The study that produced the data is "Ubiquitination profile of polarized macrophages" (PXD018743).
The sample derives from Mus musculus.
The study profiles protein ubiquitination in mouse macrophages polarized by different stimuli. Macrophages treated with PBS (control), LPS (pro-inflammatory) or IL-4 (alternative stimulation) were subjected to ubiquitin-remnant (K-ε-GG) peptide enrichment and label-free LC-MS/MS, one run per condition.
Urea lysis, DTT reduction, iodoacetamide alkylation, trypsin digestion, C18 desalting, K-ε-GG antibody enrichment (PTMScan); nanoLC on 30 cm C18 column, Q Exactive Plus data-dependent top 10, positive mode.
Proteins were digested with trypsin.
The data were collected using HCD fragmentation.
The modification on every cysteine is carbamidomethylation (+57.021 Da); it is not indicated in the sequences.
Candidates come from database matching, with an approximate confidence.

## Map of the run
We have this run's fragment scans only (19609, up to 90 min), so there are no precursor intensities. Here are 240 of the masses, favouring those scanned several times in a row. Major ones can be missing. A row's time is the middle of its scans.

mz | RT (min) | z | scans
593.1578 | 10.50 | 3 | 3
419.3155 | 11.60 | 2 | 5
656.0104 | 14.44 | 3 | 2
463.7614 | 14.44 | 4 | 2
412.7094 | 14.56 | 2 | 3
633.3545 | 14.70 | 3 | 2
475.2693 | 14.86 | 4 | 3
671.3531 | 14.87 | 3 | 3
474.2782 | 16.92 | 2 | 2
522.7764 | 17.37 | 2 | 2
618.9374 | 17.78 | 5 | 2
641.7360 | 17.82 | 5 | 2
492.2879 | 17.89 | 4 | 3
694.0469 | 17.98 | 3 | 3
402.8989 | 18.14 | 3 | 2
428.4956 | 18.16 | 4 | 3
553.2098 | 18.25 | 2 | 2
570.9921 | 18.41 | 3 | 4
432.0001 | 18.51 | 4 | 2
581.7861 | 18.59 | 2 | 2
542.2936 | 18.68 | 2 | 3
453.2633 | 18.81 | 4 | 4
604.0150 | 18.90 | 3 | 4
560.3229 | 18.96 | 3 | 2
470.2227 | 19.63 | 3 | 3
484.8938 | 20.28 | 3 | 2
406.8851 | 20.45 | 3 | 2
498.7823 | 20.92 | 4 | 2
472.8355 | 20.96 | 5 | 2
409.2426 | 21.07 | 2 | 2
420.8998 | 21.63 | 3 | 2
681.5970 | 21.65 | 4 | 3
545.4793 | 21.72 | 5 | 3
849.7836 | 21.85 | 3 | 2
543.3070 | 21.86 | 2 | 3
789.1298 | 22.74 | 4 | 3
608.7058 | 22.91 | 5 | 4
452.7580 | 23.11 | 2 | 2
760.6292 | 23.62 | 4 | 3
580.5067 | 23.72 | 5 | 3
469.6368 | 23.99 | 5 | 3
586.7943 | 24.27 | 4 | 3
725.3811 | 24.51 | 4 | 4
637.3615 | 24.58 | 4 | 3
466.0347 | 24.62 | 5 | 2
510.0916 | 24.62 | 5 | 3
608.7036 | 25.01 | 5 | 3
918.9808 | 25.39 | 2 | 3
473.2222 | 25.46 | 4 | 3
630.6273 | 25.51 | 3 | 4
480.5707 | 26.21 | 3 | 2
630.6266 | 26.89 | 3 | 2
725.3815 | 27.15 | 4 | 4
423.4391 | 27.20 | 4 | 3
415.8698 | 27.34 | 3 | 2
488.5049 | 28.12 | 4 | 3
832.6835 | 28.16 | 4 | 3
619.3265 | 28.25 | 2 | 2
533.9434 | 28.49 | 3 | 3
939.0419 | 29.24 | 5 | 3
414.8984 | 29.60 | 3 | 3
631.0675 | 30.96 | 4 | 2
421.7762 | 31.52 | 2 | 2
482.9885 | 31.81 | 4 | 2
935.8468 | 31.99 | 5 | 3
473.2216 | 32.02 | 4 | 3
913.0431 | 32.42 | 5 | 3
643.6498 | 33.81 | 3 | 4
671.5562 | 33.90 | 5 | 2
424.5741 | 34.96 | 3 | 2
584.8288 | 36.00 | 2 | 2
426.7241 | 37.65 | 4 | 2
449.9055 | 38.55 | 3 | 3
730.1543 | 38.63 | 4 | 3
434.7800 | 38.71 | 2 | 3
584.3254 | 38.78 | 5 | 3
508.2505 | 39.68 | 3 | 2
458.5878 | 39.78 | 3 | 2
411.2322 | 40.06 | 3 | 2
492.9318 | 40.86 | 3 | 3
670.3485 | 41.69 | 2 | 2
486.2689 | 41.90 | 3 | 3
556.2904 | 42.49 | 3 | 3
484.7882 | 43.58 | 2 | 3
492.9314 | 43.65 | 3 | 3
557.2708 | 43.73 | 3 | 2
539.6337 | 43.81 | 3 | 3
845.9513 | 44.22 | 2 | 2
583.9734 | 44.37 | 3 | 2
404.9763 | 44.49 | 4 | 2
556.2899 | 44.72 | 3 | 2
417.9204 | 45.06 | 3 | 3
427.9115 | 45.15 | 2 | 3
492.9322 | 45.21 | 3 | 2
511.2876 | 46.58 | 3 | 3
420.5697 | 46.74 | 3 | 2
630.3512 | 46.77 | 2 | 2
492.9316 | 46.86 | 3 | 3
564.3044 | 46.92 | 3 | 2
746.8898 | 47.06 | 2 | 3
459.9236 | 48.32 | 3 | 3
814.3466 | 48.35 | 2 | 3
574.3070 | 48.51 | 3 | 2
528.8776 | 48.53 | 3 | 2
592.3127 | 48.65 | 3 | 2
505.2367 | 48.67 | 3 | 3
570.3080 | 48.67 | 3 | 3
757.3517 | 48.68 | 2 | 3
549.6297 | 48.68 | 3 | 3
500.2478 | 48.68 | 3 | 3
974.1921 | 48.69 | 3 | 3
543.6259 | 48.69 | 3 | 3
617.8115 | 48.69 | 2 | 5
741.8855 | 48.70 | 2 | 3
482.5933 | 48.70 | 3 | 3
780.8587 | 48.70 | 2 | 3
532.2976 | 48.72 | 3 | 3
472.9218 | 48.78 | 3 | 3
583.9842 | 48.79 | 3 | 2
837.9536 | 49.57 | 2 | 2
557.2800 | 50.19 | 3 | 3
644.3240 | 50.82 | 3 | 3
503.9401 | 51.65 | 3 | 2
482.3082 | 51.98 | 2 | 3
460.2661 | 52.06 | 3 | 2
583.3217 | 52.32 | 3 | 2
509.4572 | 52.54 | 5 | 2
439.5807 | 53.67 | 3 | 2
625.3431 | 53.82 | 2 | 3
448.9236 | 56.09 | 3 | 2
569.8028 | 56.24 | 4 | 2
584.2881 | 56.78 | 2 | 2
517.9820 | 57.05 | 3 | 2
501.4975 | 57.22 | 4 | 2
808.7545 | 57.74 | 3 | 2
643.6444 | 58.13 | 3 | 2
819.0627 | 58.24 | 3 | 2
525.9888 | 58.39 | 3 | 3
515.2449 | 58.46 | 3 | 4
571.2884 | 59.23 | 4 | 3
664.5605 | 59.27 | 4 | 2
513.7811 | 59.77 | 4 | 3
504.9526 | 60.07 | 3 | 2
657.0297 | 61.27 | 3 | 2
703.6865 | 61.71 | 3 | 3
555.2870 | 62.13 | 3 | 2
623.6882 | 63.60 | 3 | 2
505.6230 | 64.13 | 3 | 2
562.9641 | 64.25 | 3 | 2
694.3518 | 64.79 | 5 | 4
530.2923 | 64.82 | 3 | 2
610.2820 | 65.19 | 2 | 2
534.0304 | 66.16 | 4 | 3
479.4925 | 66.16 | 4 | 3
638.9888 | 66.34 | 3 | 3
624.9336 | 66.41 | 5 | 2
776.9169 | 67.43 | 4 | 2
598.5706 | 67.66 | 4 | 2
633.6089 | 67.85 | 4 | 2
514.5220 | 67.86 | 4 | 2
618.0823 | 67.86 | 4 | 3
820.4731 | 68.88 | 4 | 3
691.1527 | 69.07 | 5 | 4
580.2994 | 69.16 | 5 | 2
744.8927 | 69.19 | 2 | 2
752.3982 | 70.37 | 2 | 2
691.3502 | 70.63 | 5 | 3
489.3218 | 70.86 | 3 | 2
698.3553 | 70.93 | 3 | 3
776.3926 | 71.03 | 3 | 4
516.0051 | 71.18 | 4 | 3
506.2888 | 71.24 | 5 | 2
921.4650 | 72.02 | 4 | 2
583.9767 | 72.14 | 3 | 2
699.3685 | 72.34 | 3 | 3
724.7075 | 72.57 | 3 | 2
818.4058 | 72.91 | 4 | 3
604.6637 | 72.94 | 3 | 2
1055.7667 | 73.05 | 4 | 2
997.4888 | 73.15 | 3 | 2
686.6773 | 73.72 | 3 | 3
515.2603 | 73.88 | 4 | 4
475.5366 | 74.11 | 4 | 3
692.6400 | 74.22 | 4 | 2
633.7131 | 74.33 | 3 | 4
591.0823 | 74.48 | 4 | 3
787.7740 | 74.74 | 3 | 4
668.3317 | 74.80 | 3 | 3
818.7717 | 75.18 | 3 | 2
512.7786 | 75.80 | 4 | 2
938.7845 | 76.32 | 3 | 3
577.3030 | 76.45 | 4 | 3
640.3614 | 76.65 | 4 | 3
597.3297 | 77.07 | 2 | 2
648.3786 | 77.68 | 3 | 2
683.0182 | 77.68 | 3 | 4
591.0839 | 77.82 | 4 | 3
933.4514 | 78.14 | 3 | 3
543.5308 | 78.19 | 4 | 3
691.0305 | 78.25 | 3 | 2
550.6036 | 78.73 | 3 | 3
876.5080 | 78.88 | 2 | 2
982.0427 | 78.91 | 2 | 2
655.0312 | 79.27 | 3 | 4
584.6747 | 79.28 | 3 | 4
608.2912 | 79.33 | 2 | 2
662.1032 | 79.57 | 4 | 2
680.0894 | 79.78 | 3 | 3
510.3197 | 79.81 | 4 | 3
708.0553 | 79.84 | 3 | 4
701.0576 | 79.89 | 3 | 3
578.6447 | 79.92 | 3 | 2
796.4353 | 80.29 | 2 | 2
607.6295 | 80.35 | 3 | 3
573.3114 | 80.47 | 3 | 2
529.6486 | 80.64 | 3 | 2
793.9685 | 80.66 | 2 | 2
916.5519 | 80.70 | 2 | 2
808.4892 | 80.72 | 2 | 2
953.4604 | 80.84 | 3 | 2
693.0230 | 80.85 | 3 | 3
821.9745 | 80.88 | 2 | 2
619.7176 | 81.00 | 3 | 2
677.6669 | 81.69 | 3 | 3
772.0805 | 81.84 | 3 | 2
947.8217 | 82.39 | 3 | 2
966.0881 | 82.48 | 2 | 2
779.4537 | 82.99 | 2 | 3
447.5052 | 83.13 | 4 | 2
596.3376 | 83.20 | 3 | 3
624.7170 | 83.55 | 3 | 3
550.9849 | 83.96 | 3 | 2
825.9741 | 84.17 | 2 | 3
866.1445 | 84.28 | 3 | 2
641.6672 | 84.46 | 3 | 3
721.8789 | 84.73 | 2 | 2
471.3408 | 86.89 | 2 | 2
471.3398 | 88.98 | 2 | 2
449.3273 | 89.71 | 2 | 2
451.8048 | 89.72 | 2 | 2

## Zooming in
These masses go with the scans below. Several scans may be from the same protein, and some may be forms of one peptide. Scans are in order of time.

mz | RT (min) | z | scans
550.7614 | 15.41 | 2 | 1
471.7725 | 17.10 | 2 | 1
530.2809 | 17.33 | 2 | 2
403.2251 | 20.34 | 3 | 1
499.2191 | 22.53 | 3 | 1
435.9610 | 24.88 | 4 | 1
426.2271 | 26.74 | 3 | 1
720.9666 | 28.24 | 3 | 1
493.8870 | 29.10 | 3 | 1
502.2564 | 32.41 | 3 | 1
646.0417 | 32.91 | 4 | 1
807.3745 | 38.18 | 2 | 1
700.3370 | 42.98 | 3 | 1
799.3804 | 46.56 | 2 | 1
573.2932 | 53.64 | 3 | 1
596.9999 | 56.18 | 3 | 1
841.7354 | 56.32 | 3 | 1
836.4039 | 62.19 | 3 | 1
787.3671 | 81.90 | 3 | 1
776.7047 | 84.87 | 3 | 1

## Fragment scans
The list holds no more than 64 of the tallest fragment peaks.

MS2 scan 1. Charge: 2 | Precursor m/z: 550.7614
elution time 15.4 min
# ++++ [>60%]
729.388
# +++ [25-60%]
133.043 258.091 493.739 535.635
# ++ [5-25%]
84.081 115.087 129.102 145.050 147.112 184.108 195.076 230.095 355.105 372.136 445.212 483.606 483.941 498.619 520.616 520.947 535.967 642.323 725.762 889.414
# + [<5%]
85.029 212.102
Marked peaks:
m/z 147.112: y1
m/z 729.388: y5
m/z 889.414: y6
m/z 445.212: y6++
m/z 493.739: y7++
m/z 212.102: b2
m/z 372.136: b3
m/z 129.102: y1-H2O
m/z 195.076: b2-NH3
m/z 355.105: b3-NH3
m/z 184.108: a2
m/z 230.095: int. PC-CO
m/z 258.091: int. PC
m/z 84.081: immonium K-NH3
m/z 133.043: immonium C(cam)
Top hit: NPCPNK[GG]EK [secure]
Source protein: Integrin beta-2 (Itgb2, P11835)

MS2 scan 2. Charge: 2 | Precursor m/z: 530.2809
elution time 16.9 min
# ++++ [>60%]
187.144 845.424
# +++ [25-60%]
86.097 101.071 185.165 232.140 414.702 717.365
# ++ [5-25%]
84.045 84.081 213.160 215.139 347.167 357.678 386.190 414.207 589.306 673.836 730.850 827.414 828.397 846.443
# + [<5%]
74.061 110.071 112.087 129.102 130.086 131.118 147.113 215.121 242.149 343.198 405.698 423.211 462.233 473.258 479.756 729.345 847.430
Marked peaks:
m/z 232.140: y2
m/z 347.167: y3
m/z 589.306: y4
m/z 717.365: y5
m/z 845.424: y6
m/z 423.211: y6++
m/z 479.756: y7++
m/z 215.139: b2
m/z 343.198: b3
m/z 827.414: y6-H2O
m/z 828.397: y6-NH3
m/z 414.207: y6-H2O++
m/z 414.702: y6-NH3++
m/z 74.061: a1
m/z 187.144: a2
m/z 242.149: int. LQ
m/z 84.045: immonium Q-NH3
m/z 86.097: immonium L/I
m/z 101.071: immonium Q
m/z 112.087: immonium R-NH3
Top hit: TLQQK[GG]DGR [secure]
Source protein: Integrin beta-2 (Itgb2, P11835)

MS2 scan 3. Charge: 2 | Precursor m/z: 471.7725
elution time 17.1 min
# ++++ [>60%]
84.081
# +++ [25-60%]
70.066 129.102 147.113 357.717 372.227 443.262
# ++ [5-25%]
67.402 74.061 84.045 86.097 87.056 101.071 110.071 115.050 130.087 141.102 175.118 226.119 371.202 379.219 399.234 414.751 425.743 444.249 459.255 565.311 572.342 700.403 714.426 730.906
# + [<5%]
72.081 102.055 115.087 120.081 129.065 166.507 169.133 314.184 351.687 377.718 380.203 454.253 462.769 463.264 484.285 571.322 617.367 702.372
Marked peaks:
m/z 147.113: y1
m/z 372.227: y3
m/z 459.255: y4
m/z 572.342: y5
m/z 700.403: y6
m/z 371.202: b2
m/z 484.285: b3
m/z 571.322: b4
m/z 129.102: y1-H2O
m/z 130.087: y1-NH3
m/z 462.769: precursor-H2O++
m/z 463.264: precursor-NH3++
m/z 70.066: immonium P
m/z 84.045: immonium Q-NH3
m/z 84.081: immonium K-NH3
m/z 86.097: immonium L/I
m/z 101.071: immonium Q
Top hit: K[GG]QLSPQK [secure]
Source protein: Integrin beta-2 (Itgb2, P11835)

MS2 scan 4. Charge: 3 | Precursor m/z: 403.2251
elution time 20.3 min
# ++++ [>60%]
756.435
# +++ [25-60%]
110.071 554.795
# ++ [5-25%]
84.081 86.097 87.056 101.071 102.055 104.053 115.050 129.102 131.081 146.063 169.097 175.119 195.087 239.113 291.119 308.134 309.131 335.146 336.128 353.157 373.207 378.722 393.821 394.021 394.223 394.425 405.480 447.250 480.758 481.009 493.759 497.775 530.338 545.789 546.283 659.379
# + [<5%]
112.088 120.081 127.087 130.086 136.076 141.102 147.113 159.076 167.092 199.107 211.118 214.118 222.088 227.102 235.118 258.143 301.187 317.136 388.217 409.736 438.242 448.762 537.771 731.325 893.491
Marked peaks:
m/z 175.119: y1
m/z 530.338: y3
m/z 659.379: y4
m/z 756.435: y5
m/z 378.722: y5++
m/z 893.491: y6
m/z 447.250: y6++
m/z 497.775: y7++
m/z 554.795: y8++
m/z 214.118: b2
m/z 438.242: y6-H2O++
m/z 545.789: y8-H2O++
m/z 546.283: y8-NH3++
m/z 199.107: int. PE-CO
m/z 211.118: int. TH-CO
m/z 227.102: int. PE
m/z 235.118: int. HP
m/z 239.113: int. TH
m/z 335.146: int. NTH-H2O
m/z 353.157: int. NTH
m/z 86.097: immonium L/I
m/z 87.056: immonium N
m/z 102.055: immonium E
m/z 110.071: immonium H
m/z 112.088: immonium R-NH3
Top hit: VNTHPEK[GG]LR [probable]
Source protein: Integrin beta-2 (Itgb2, P11835)

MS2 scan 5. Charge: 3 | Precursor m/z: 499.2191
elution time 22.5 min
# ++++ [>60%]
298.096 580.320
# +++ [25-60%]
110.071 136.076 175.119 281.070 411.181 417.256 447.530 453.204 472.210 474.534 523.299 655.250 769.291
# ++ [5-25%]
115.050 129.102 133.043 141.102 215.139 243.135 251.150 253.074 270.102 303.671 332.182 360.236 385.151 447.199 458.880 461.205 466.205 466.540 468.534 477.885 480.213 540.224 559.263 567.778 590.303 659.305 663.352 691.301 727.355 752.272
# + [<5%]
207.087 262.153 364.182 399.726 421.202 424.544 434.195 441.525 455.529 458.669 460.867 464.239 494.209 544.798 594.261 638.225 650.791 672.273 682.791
Marked peaks:
m/z 175.119: y1
m/z 417.256: y2
m/z 580.320: y3
m/z 727.355: y4
m/z 364.182: y4++
m/z 421.202: y5++
m/z 298.096: b2
m/z 411.181: b3
m/z 540.224: b4
m/z 655.250: b5
m/z 769.291: b6
m/z 385.151: b6++
m/z 458.669: b7++
m/z 663.352: y4-CH4SO
m/z 332.182: y4-CH4SO++
m/z 659.305: y9-H2O++
m/z 752.272: b6-NH3
m/z 133.043: a1
m/z 270.102: a2
m/z 477.885: precursor-CH4SO+++
m/z 215.139: int. LE-CO
m/z 243.135: int. LE
m/z 251.150: int. HL
m/z 110.071: immonium H
m/z 136.076: immonium Y
Top hit: CHLEDNM[Oxidation]YK[GG]R [secure]
Source protein: Integrin beta-2 (Itgb2, P11835)

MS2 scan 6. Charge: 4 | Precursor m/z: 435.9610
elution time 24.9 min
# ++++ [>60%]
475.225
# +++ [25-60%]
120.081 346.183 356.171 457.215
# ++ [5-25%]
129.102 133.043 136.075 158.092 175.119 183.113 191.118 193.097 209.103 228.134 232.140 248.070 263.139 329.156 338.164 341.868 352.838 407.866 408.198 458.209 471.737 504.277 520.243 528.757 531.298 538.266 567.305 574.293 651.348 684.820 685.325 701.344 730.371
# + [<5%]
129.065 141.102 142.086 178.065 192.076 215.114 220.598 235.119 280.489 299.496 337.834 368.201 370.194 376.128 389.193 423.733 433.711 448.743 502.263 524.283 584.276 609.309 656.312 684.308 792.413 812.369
Marked peaks:
m/z 175.119: y1
m/z 232.140: y2
m/z 346.183: y3
m/z 475.225: y4
m/z 574.293: y5
m/z 356.171: b3
m/z 792.413: b6
m/z 520.243: b8++
m/z 584.276: b9++
m/z 158.092: y1-NH3
m/z 215.114: y2-NH3
m/z 329.156: y3-NH3
m/z 457.215: y4-H2O
m/z 685.325: y6-NH3
m/z 684.820: y11-NH3++
m/z 338.164: b3-H2O
m/z 191.118: a2
m/z 209.103: int. AH
m/z 228.134: int. QV
m/z 235.119: int. HP
m/z 248.070: int. SC
m/z 376.128: int. SCQ
m/z 524.283: int. PPK[GG]S
m/z 684.308: int. PPK[GG]SC
m/z 812.369: int. PPK[GG]SCQ
m/z 120.081: immonium F
m/z 133.043: immonium C(cam)
Top hit: FAHPPK[GG]SCQVENGR [secure]
Source protein: Muscleblind-like protein 2 (Mbnl2, Q8C181)

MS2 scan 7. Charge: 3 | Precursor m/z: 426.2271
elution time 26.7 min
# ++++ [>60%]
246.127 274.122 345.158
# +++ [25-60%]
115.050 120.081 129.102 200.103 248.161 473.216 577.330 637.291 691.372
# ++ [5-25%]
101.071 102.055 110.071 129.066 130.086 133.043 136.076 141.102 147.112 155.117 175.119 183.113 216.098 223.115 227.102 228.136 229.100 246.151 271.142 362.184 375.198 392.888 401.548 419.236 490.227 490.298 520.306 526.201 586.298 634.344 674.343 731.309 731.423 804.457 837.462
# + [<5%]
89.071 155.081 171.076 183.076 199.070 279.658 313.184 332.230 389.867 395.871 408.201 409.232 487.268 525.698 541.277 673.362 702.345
Marked peaks:
m/z 147.112: y1
m/z 248.161: y2
m/z 490.298: y3
m/z 577.330: y4
m/z 691.372: y5
m/z 804.457: y6
m/z 274.122: b2
m/z 345.158: b3
m/z 473.216: b4
m/z 586.298: b5
m/z 129.102: y1-H2O
m/z 130.086: y1-NH3
m/z 673.362: y5-H2O
m/z 674.343: y5-NH3
m/z 133.043: a1
m/z 246.127: a2
m/z 200.103: int. AQ
m/z 228.136: int. IN
m/z 313.184: int. LAQ
m/z 101.071: immonium Q
Top hit: CLAQINSK[GG]TK [secure]
Source protein: Isoform 2 of Cationic amino acid transporter 2 (Slc7a2, P18581-2) (or a close relative)

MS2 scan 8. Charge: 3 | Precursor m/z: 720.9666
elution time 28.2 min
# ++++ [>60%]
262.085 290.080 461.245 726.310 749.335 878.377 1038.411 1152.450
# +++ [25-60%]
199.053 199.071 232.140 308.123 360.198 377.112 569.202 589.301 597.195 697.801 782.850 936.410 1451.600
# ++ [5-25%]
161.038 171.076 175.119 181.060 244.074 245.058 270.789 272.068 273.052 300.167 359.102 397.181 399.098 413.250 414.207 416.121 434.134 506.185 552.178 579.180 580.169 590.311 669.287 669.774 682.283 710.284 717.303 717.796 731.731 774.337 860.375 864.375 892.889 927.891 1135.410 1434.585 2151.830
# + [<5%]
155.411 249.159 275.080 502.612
Marked peaks:
m/z 175.119: y1
m/z 232.140: y2
m/z 360.198: y3
m/z 461.245: y4
m/z 589.301: y5
m/z 749.335: y6
m/z 878.377: y7
m/z 1038.411: y8
m/z 1152.450: y9
m/z 697.801: y10++
m/z 1451.600: y11
m/z 726.310: y11++
m/z 782.850: y12++
m/z 864.375: y13++
m/z 892.889: y14++
m/z 936.410: y15++
m/z 290.080: b2
m/z 377.112: b3
m/z 434.134: b4
m/z 597.195: b5
m/z 710.284: b6
m/z 860.375: y7-H2O
m/z 1434.585: y11-NH3
m/z 717.303: y11-H2O++
m/z 717.796: y11-NH3++
m/z 774.337: y12-NH3++
m/z 927.891: y15-NH3++
m/z 272.068: b2-H2O
m/z 359.102: b3-H2O
m/z 416.121: b4-H2O
m/z 579.180: b5-H2O
m/z 262.085: a2
m/z 569.202: a5
m/z 682.283: a6
m/z 275.080: int. NC
m/z 300.167: int. GK[GG]
m/z 308.123: int. SGY
m/z 413.250: int. IGK[GG]
m/z 414.207: int. GK[GG]N
Top hit: CESGYIGK[GG]NCECQTQGR [secure]
Source protein: Integrin beta-2 (Itgb2, P11835)

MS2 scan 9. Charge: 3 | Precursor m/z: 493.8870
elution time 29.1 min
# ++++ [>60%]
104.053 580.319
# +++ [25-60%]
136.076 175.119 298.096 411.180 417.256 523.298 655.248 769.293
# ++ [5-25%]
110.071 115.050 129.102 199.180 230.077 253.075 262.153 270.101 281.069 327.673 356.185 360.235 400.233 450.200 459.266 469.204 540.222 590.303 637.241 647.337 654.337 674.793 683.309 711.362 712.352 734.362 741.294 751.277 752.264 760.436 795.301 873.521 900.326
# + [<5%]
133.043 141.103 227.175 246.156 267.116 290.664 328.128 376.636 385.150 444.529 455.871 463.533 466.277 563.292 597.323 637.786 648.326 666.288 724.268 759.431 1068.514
Compared with scan 5, the neutral mass is about 16.00 Da lighter. Recurring here: scan 5's b3, b4, b5, b6, b6++, y1, y2 and y3. Moved by the same mass, divided by the ion's charge: scan 5's y4 to 711.362, y4++ to 356.185.
Marked peaks:
m/z 175.119: y1
m/z 417.256: y2
m/z 580.319: y3
m/z 290.664: y3++
m/z 711.362: y4
m/z 356.185: y4++
m/z 298.096: b2
m/z 411.180: b3
m/z 540.222: b4
m/z 655.248: b5
m/z 328.128: b5++
m/z 769.293: b6
m/z 385.150: b6++
m/z 900.326: b7
m/z 400.233: y2-NH3
m/z 563.292: y3-NH3
m/z 637.241: b5-H2O
m/z 751.277: b6-H2O
m/z 752.264: b6-NH3
m/z 376.636: b6-NH3++
m/z 133.043: a1
m/z 270.101: a2
m/z 741.294: a6
m/z 230.077: int. DN
m/z 104.053: immonium M
m/z 110.071: immonium H
m/z 136.076: immonium Y
Top hit: CHLEDNMYK[GG]R [secure]
Source protein: Integrin beta-2 (Itgb2, P11835)

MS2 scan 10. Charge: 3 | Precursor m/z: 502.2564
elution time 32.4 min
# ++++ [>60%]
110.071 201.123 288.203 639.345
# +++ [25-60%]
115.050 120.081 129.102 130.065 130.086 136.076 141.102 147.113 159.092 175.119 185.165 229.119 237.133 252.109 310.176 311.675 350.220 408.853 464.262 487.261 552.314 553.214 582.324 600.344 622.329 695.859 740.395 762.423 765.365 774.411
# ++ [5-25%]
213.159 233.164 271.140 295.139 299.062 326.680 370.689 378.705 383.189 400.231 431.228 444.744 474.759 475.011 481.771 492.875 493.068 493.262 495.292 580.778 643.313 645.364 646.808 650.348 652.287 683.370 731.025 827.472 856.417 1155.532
Marked peaks:
m/z 147.113: y1
m/z 310.176: y2
m/z 552.314: y3
m/z 639.345: y4
m/z 740.395: y5
m/z 1155.532: y8
m/z 646.808: y9++
m/z 213.159: b2
m/z 350.220: b3
m/z 464.262: b4
m/z 650.348: b5
m/z 765.365: b6
m/z 383.189: b6++
m/z 129.102: y1-H2O
m/z 130.086: y1-NH3
m/z 622.329: y4-NH3
m/z 185.165: a2
m/z 431.228: int. TSK[GG]
m/z 553.214: int. HNWD
m/z 110.071: immonium H
m/z 136.076: immonium Y
m/z 159.092: immonium W
Top hit: IVHNWDTSK[GG]YK [secure]
Source protein: Pleckstrin homology domain-containing family M member 3 (Plekhm3, Q8BM47)

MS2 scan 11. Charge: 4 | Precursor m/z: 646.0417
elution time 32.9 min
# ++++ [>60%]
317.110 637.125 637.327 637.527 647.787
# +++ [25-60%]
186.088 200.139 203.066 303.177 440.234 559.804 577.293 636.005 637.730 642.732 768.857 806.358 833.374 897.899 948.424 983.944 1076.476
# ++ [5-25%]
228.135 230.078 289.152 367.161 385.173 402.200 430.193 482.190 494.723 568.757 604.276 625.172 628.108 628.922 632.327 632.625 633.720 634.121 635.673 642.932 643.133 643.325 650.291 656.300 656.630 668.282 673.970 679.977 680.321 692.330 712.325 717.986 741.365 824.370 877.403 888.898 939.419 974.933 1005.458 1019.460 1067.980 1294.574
Marked peaks:
m/z 303.177: y2
m/z 440.234: y3
m/z 577.293: y4
m/z 289.152: y4++
m/z 692.330: y5
m/z 806.358: y6
m/z 877.403: y7
m/z 1005.458: y8
m/z 568.757: y9++
m/z 604.276: y10++
m/z 1294.574: y11
m/z 647.787: y11++
m/z 768.857: y12++
m/z 833.374: y13++
m/z 897.899: y14++
m/z 948.424: y15++
m/z 632.625: y15+++
m/z 983.944: y16++
m/z 656.300: y16+++
m/z 1019.460: y17++
m/z 679.977: y17+++
m/z 1076.476: y18++
m/z 717.986: y18+++
m/z 203.066: b2
m/z 317.110: b3
m/z 430.193: b4
m/z 494.723: y8-NH3++
m/z 824.370: y13-H2O++
m/z 888.898: y14-H2O++
m/z 939.419: y15-H2O++
m/z 974.933: y16-H2O++
m/z 1067.980: y18-NH3++
m/z 402.200: a4
m/z 186.088: int. NA
m/z 200.139: int. NI-CO
m/z 228.135: int. NI
m/z 230.078: int. DN
m/z 656.630: y16+++ isotope
Top hit: SDNINAATEEK[GG]SAMQANDHHQR [secure]
Source protein: Isoform 2 of Cationic amino acid transporter 2 (Slc7a2, P18581-2) (or a close relative)

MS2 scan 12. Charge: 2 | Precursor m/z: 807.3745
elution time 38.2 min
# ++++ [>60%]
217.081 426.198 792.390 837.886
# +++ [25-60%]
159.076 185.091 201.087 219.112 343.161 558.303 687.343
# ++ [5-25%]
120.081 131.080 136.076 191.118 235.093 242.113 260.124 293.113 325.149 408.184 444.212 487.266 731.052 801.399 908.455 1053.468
Marked peaks:
m/z 235.093: y2
m/z 792.390: y6
m/z 1053.468: y8
m/z 159.076: b2
m/z 260.124: b3
m/z 217.081: y2-H2O
m/z 242.113: b3-H2O
m/z 343.161: b4-H2O
m/z 444.212: b5-H2O
m/z 131.080: a2
m/z 191.118: int. FA-CO
m/z 201.087: int. AE
m/z 219.112: int. FA
m/z 487.266: int. PK[GG]F
m/z 558.303: int. PK[GG]FA
m/z 687.343: int. PK[GG]FAE
m/z 120.081: immonium F
Top hit: SATTTVM[Oxidation]NPK[GG]FAES [probable]
Source protein: Integrin beta-2 (Itgb2, P11835)

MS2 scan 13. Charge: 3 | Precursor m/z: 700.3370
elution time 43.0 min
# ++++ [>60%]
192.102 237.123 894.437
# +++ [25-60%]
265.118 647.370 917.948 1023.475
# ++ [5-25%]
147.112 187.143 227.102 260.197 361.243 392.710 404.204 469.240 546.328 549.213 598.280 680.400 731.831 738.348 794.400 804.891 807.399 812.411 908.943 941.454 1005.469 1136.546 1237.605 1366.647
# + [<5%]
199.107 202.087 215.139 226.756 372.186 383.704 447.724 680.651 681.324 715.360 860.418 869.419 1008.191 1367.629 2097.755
Marked peaks:
m/z 147.112: y1
m/z 260.197: y2
m/z 361.243: y3
m/z 546.328: y5
m/z 647.370: y6
m/z 807.399: y7
m/z 404.204: y7++
m/z 894.437: y8
m/z 447.724: y8++
m/z 1023.475: y9
m/z 1237.605: y11
m/z 1366.647: y12
m/z 804.891: y13++
m/z 869.419: y14++
m/z 917.948: y15++
m/z 265.118: b2
m/z 1005.469: y9-H2O
m/z 860.418: y14-H2O++
m/z 908.943: y15-H2O++
m/z 237.123: a2
m/z 187.143: int. TL-CO
m/z 199.107: int. TP
m/z 215.139: int. TL
m/z 227.102: int. PE
m/z 372.186: int. EK[GG]
m/z 469.240: int. PEK[GG]
m/z 598.280: int. PEK[GG]E
m/z 812.411: int. PEK[GG]ETL
Top hit: YTPEK[GG]ETLESCTNATLK [secure]
Source protein: Isoform 2 of Cationic amino acid transporter 2 (Slc7a2, P18581-2) (or a close relative)

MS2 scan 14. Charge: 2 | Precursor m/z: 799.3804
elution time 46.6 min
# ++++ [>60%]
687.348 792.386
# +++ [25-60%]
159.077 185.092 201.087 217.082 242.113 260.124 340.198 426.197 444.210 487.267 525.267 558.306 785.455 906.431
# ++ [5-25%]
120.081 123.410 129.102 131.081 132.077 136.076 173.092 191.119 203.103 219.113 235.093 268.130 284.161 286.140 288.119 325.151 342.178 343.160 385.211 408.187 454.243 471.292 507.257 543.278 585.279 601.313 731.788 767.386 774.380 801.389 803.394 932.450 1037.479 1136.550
Against scan 12, this peptide measures about 15.99 Da lighter. Shared peaks include scan 12's b2, b3, y2 and y6. Moved by the same mass: that scan's y8 to 1037.479.
Marked peaks:
m/z 235.093: y2
m/z 792.386: y6
m/z 906.431: y7
m/z 1037.479: y8
m/z 1136.550: y9
m/z 159.077: b2
m/z 260.124: b3
m/z 217.082: y2-H2O
m/z 288.119: y3-H2O
m/z 774.380: y6-H2O
m/z 242.113: b3-H2O
m/z 343.160: b4-H2O
m/z 444.210: b5-H2O
m/z 543.278: b6-H2O
m/z 131.081: a2
m/z 173.092: int. AT
m/z 185.092: int. TT-H2O
m/z 191.119: int. FA-CO
m/z 201.087: int. AE
m/z 203.103: int. TT
m/z 219.113: int. FA
m/z 340.198: int. PK[GG]
m/z 454.243: int. NPK[GG]
m/z 487.267: int. PK[GG]F
m/z 558.306: int. PK[GG]FA
m/z 585.279: int. MNPK[GG]
m/z 601.313: int. NPK[GG]F
m/z 687.348: int. PK[GG]FAE
m/z 120.081: immonium F
Top hit: SATTTVMNPK[GG]FAES [secure]
Source protein: Integrin beta-2 (Itgb2, P11835)

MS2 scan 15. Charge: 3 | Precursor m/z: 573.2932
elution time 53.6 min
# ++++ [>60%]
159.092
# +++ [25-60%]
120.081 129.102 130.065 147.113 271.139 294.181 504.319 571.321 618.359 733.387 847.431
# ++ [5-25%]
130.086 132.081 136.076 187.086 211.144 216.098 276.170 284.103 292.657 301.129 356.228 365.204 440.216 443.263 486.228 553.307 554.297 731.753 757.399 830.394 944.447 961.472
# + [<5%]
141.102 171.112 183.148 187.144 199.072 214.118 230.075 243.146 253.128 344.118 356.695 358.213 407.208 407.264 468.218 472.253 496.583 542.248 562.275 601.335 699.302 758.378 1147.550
Marked peaks:
m/z 147.113: y1
m/z 294.181: y2
m/z 407.264: y3
m/z 504.319: y4
m/z 618.359: y5
m/z 733.387: y6
m/z 847.431: y7
m/z 961.472: y8
m/z 1147.550: y9
m/z 356.228: b2
m/z 443.263: b3
m/z 571.321: b4
m/z 757.399: b5
m/z 129.102: y1-H2O
m/z 130.086: y1-NH3
m/z 276.170: y2-H2O
m/z 601.335: y5-NH3
m/z 944.447: y8-NH3
m/z 553.307: b4-H2O
m/z 554.297: b4-NH3
m/z 542.248: b8-NH3++
m/z 183.148: int. PL-CO
m/z 211.144: int. PL
m/z 216.098: int. SQ
m/z 230.075: int. ND
m/z 301.129: int. WN
m/z 344.118: int. NND
m/z 358.213: int. PLF
m/z 440.216: int. DNPL
m/z 472.253: int. NPLF
m/z 120.081: immonium F
m/z 159.092: immonium W
Top hit: LK[GG]SQWNNDNPLFK [secure]
Source protein: Integrin beta-2 (Itgb2, P11835)

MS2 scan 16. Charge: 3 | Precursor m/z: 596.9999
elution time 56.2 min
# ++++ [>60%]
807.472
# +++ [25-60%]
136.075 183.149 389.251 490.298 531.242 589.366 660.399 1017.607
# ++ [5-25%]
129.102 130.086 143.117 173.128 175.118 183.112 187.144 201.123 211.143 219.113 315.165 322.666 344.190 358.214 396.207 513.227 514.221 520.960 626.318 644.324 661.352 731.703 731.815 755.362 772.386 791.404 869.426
Marked peaks:
m/z 389.251: y2
m/z 490.298: y3
m/z 589.366: y4
m/z 660.399: y5
m/z 807.472: y6
m/z 1017.607: y8
m/z 201.123: b2
m/z 531.242: b5
m/z 644.324: b6
m/z 772.386: b7
m/z 129.102: y1-H2O
m/z 130.086: y1-NH3
m/z 183.112: b2-H2O
m/z 513.227: b5-H2O
m/z 626.318: b6-H2O
m/z 755.362: b7-NH3
m/z 173.128: a2
m/z 183.149: int. PI-CO
m/z 211.143: int. PI
m/z 219.113: int. FA
m/z 315.165: int. SNI
m/z 344.190: int. TK[GG]
m/z 358.214: int. PIF
Top hit: LSESNIQPIFAVTK[GG]K [secure]
Source protein: Integrin beta-2 (Itgb2, P11835)

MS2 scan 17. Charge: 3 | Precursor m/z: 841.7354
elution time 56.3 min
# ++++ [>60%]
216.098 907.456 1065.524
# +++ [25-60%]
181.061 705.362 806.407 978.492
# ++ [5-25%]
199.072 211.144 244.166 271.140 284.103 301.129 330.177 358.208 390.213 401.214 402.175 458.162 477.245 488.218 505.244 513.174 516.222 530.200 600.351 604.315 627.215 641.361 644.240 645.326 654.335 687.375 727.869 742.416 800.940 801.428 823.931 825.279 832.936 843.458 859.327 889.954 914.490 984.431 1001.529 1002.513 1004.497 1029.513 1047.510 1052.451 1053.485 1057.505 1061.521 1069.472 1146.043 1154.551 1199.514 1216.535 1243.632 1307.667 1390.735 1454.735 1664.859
Marked peaks:
m/z 244.166: y2
m/z 358.208: y3
m/z 505.244: y4
m/z 604.315: y5
m/z 705.362: y6
m/z 806.407: y7
m/z 907.456: y8
m/z 978.492: y9
m/z 1065.524: y10
m/z 1307.667: y11
m/z 654.335: y11++
m/z 1454.735: y12
m/z 727.869: y12++
m/z 1664.859: y14
m/z 832.936: y14++
m/z 889.954: y15++
m/z 1004.497: y17++
m/z 1061.521: y18++
m/z 1154.551: y19++
m/z 216.098: b2
m/z 402.175: b3
m/z 516.222: b4
m/z 859.327: b7
m/z 1069.472: b9
m/z 1216.535: b10
m/z 488.218: y4-NH3
m/z 641.361: y6-CH4SO
m/z 843.458: y8-CH4SO
m/z 914.490: y9-CH4SO
m/z 1001.529: y10-CH4SO
m/z 1047.510: y10-H2O
m/z 645.326: y11-H2O++
m/z 1390.735: y12-CH4SO
m/z 800.940: y14-CH4SO++
m/z 823.931: y14-H2O++
m/z 1029.513: y18-CH4SO++
m/z 1146.043: y19-NH3++
m/z 199.072: b2-NH3
m/z 1052.451: b9-NH3
m/z 1199.514: b10-NH3
m/z 211.144: int. PL
m/z 301.129: int. WN
m/z 330.177: int. K[GG]S
m/z 390.213: int. FK[GG]
m/z 401.214: int. K[GG]SA
m/z 458.162: int. NNDN
m/z 477.245: int. FK[GG]S
m/z 530.200: int. WNND
m/z 600.351: int. PLFK[GG]
Top hit: SQWNNDNPLFK[GG]SATTTVM[Oxidation]NPK [secure]
Source protein: Integrin beta-2 (Itgb2, P11835)

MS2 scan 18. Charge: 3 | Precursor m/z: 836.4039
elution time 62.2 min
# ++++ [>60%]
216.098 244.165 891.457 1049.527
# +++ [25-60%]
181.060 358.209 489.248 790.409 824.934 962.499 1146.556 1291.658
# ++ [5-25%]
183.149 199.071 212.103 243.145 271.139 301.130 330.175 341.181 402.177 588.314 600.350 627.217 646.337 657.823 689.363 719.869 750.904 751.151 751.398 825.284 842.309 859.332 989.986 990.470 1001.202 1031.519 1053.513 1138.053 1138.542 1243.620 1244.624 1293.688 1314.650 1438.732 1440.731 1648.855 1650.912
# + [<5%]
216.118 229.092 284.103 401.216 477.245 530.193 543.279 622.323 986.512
Relative to scan 17, this peptide measures about 15.99 Da lighter. Shared peaks include that scan's b2, b3, b7, y2 and y3. Shifted by that mass: that scan's y4 to 489.248, y5 to 588.314, y6 to 689.363, y7 to 790.409, y8 to 891.457.
Marked peaks:
m/z 244.165: y2
m/z 358.209: y3
m/z 489.248: y4
m/z 588.314: y5
m/z 689.363: y6
m/z 790.409: y7
m/z 891.457: y8
m/z 962.499: y9
m/z 1049.527: y10
m/z 1291.658: y11
m/z 646.337: y11++
m/z 1438.732: y12
m/z 719.869: y12++
m/z 1648.855: y14
m/z 824.934: y14++
m/z 1053.513: y18++
m/z 1146.556: y19++
m/z 216.098: b2
m/z 402.177: b3
m/z 859.332: b7
m/z 341.181: y3-NH3
m/z 1031.519: y10-H2O
m/z 1138.053: y19-NH3++
m/z 199.071: b2-NH3
m/z 842.309: b7-NH3
m/z 212.103: int. NP
m/z 229.092: int. NN
m/z 301.130: int. WN
m/z 330.175: int. K[GG]S
m/z 401.216: int. K[GG]SA
m/z 477.245: int. FK[GG]S
m/z 600.350: int. PLFK[GG]
Top hit: SQWNNDNPLFK[GG]SATTTVMNPK [secure]
Source protein: Integrin beta-2 (Itgb2, P11835)

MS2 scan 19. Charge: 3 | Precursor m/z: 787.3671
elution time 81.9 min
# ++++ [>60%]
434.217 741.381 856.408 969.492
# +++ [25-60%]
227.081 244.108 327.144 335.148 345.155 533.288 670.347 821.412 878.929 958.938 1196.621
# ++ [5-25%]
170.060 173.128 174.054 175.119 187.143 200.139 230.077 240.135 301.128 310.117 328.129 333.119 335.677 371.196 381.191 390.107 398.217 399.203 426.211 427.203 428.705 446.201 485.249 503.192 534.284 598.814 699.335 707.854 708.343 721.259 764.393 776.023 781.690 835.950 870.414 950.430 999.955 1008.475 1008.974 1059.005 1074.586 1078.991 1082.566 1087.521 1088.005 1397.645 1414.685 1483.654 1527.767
Marked peaks:
m/z 175.119: y1
m/z 335.148: y2
m/z 434.217: y3
m/z 533.288: y4
m/z 670.347: y5
m/z 335.677: y5++
m/z 741.381: y6
m/z 371.196: y6++
m/z 856.408: y7
m/z 428.705: y7++
m/z 969.492: y8
m/z 485.249: y8++
m/z 1082.566: y9
m/z 1196.621: y10
m/z 598.814: y10++
m/z 1414.685: y11
m/z 707.854: y11++
m/z 1527.767: y12
m/z 764.393: y12++
m/z 821.412: y13++
m/z 878.929: y14++
m/z 958.938: y15++
m/z 1008.475: y16++
m/z 1059.005: y17++
m/z 1087.521: y18++
m/z 244.108: b2
m/z 345.155: b3
m/z 1397.645: y11-NH3
m/z 699.335: y11-NH3++
m/z 870.414: y14-NH3++
m/z 950.430: y15-NH3++
m/z 999.955: y16-NH3++
m/z 1078.991: y18-NH3++
m/z 327.144: b3-H2O
m/z 426.211: b4-H2O
m/z 781.690: precursor-NH3+++
m/z 230.077: int. DN
m/z 333.119: int. W[Dioxidation]N
m/z 390.107: int. CDN
m/z 446.201: int. NLW[Dioxidation]
m/z 503.192: int. CDNL
m/z 1008.974: y16++ isotope
Top hit: WGTVCDNLW[Dioxidation]NLLDAHVVCR [probable]
Source protein: Galectin-3-binding protein (Lgals3bp, Q07797)

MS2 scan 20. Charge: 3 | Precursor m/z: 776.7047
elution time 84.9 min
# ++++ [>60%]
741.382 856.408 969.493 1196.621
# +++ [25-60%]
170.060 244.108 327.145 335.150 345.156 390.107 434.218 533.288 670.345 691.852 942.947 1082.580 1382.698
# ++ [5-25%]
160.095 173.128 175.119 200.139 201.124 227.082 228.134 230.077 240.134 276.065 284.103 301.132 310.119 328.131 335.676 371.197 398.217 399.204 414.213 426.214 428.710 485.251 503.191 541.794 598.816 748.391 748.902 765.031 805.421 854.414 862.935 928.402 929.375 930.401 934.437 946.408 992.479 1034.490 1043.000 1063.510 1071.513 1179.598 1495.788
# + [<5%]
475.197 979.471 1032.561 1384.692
Compared with scan 19, this peptide measures about 31.99 Da lighter. The peaks in common include scan 19's y6++, y7, y7++, y8, y8++, y9, y10 and y10++. Moved by the same mass, divided by the ion's charge: scan 19's y11 to 1382.698, y11++ to 691.852, y12 to 1495.788, y12++ to 748.391, y13++ to 805.421.
Marked peaks:
m/z 175.119: y1
m/z 335.150: y2
m/z 434.218: y3
m/z 533.288: y4
m/z 670.345: y5
m/z 335.676: y5++
m/z 741.382: y6
m/z 371.197: y6++
m/z 856.408: y7
m/z 428.710: y7++
m/z 969.493: y8
m/z 485.251: y8++
m/z 1082.580: y9
m/z 541.794: y9++
m/z 1196.621: y10
m/z 598.816: y10++
m/z 1382.698: y11
m/z 691.852: y11++
m/z 1495.788: y12
m/z 748.391: y12++
m/z 805.421: y13++
m/z 862.935: y14++
m/z 942.947: y15++
m/z 992.479: y16++
m/z 1043.000: y17++
m/z 1071.513: y18++
m/z 244.108: b2
m/z 345.156: b3
m/z 946.408: b8
m/z 1179.598: y10-NH3
m/z 854.414: y14-NH3++
m/z 934.437: y15-NH3++
m/z 1034.490: y17-NH3++
m/z 327.145: b3-H2O
m/z 426.214: b4-H2O
m/z 928.402: b8-H2O
m/z 929.375: b8-NH3
m/z 173.128: int. TV-CO
m/z 200.139: int. NL-CO
m/z 201.124: int. TV
m/z 228.134: int. NL
m/z 230.077: int. DN
m/z 276.065: int. CD
m/z 301.132: int. WN
m/z 390.107: int. CDN
m/z 414.213: int. NLW
m/z 503.191: int. CDNL
Top hit: WGTVCDNLWNLLDAHVVCR [secure]
Source protein: Galectin-3-binding protein (Lgals3bp, Q07797)

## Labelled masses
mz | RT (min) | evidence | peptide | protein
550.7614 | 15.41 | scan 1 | NPCPNK[GG]EK | Itgb2
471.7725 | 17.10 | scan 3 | K[GG]QLSPQK | Itgb2
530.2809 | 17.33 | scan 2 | TLQQK[GG]DGR | Itgb2
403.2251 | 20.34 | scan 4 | VNTHPEK[GG]LR | Itgb2
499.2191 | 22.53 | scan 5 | CHLEDNM[Oxidation]YK[GG]R | Itgb2
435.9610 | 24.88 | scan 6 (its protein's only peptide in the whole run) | FAHPPK[GG]SCQVENGR | Mbnl2 (rests on one peptide)
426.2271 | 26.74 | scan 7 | CLAQINSK[GG]TK | Slc7a2 (or a close relative)
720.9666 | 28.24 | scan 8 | CESGYIGK[GG]NCECQTQGR | Itgb2
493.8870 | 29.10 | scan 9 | CHLEDNMYK[GG]R | Itgb2
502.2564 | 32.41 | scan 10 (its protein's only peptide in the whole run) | IVHNWDTSK[GG]YK | Plekhm3 (rests on one peptide)
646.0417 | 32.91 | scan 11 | SDNINAATEEK[GG]SAMQANDHHQR | Slc7a2 (or a close relative)
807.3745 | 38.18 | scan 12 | SATTTVM[Oxidation]NPK[GG]FAES | Itgb2
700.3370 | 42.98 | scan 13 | YTPEK[GG]ETLESCTNATLK | Slc7a2 (or a close relative)
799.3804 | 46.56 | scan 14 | SATTTVMNPK[GG]FAES | Itgb2
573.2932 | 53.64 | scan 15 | LK[GG]SQWNNDNPLFK | Itgb2
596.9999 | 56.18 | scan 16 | LSESNIQPIFAVTK[GG]K | Itgb2
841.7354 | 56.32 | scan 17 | SQWNNDNPLFK[GG]SATTTVM[Oxidation]NPK | Itgb2
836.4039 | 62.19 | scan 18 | SQWNNDNPLFK[GG]SATTTVMNPK | Itgb2
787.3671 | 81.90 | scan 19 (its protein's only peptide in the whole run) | WGTVCDNLW[Dioxidation]NLLDAHVVCR | Lgals3bp (rests on one peptide)
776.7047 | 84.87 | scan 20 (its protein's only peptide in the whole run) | WGTVCDNLWNLLDAHVVCR | Lgals3bp (rests on one peptide)

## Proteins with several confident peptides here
- Scans 1, 2, 3, 4, 5, 8, 9, 12, 14, 15, 16, 17 and 18: 10 peptides of Integrin beta-2 (Itgb2, P11835). These scans cover residues 97-103, 181-197, 287-296, 312-326, 473-489, 677-684 and 745-771 of its 771 residues.
- Scans 7, 11 and 13: 3 peptides of Isoform 2 of Cationic amino acid transporter 2 (Slc7a2, P18581-2). These scans cover residues 376-385, 445-461 and 622-643 of its 658 residues. Each could also come from a close relative.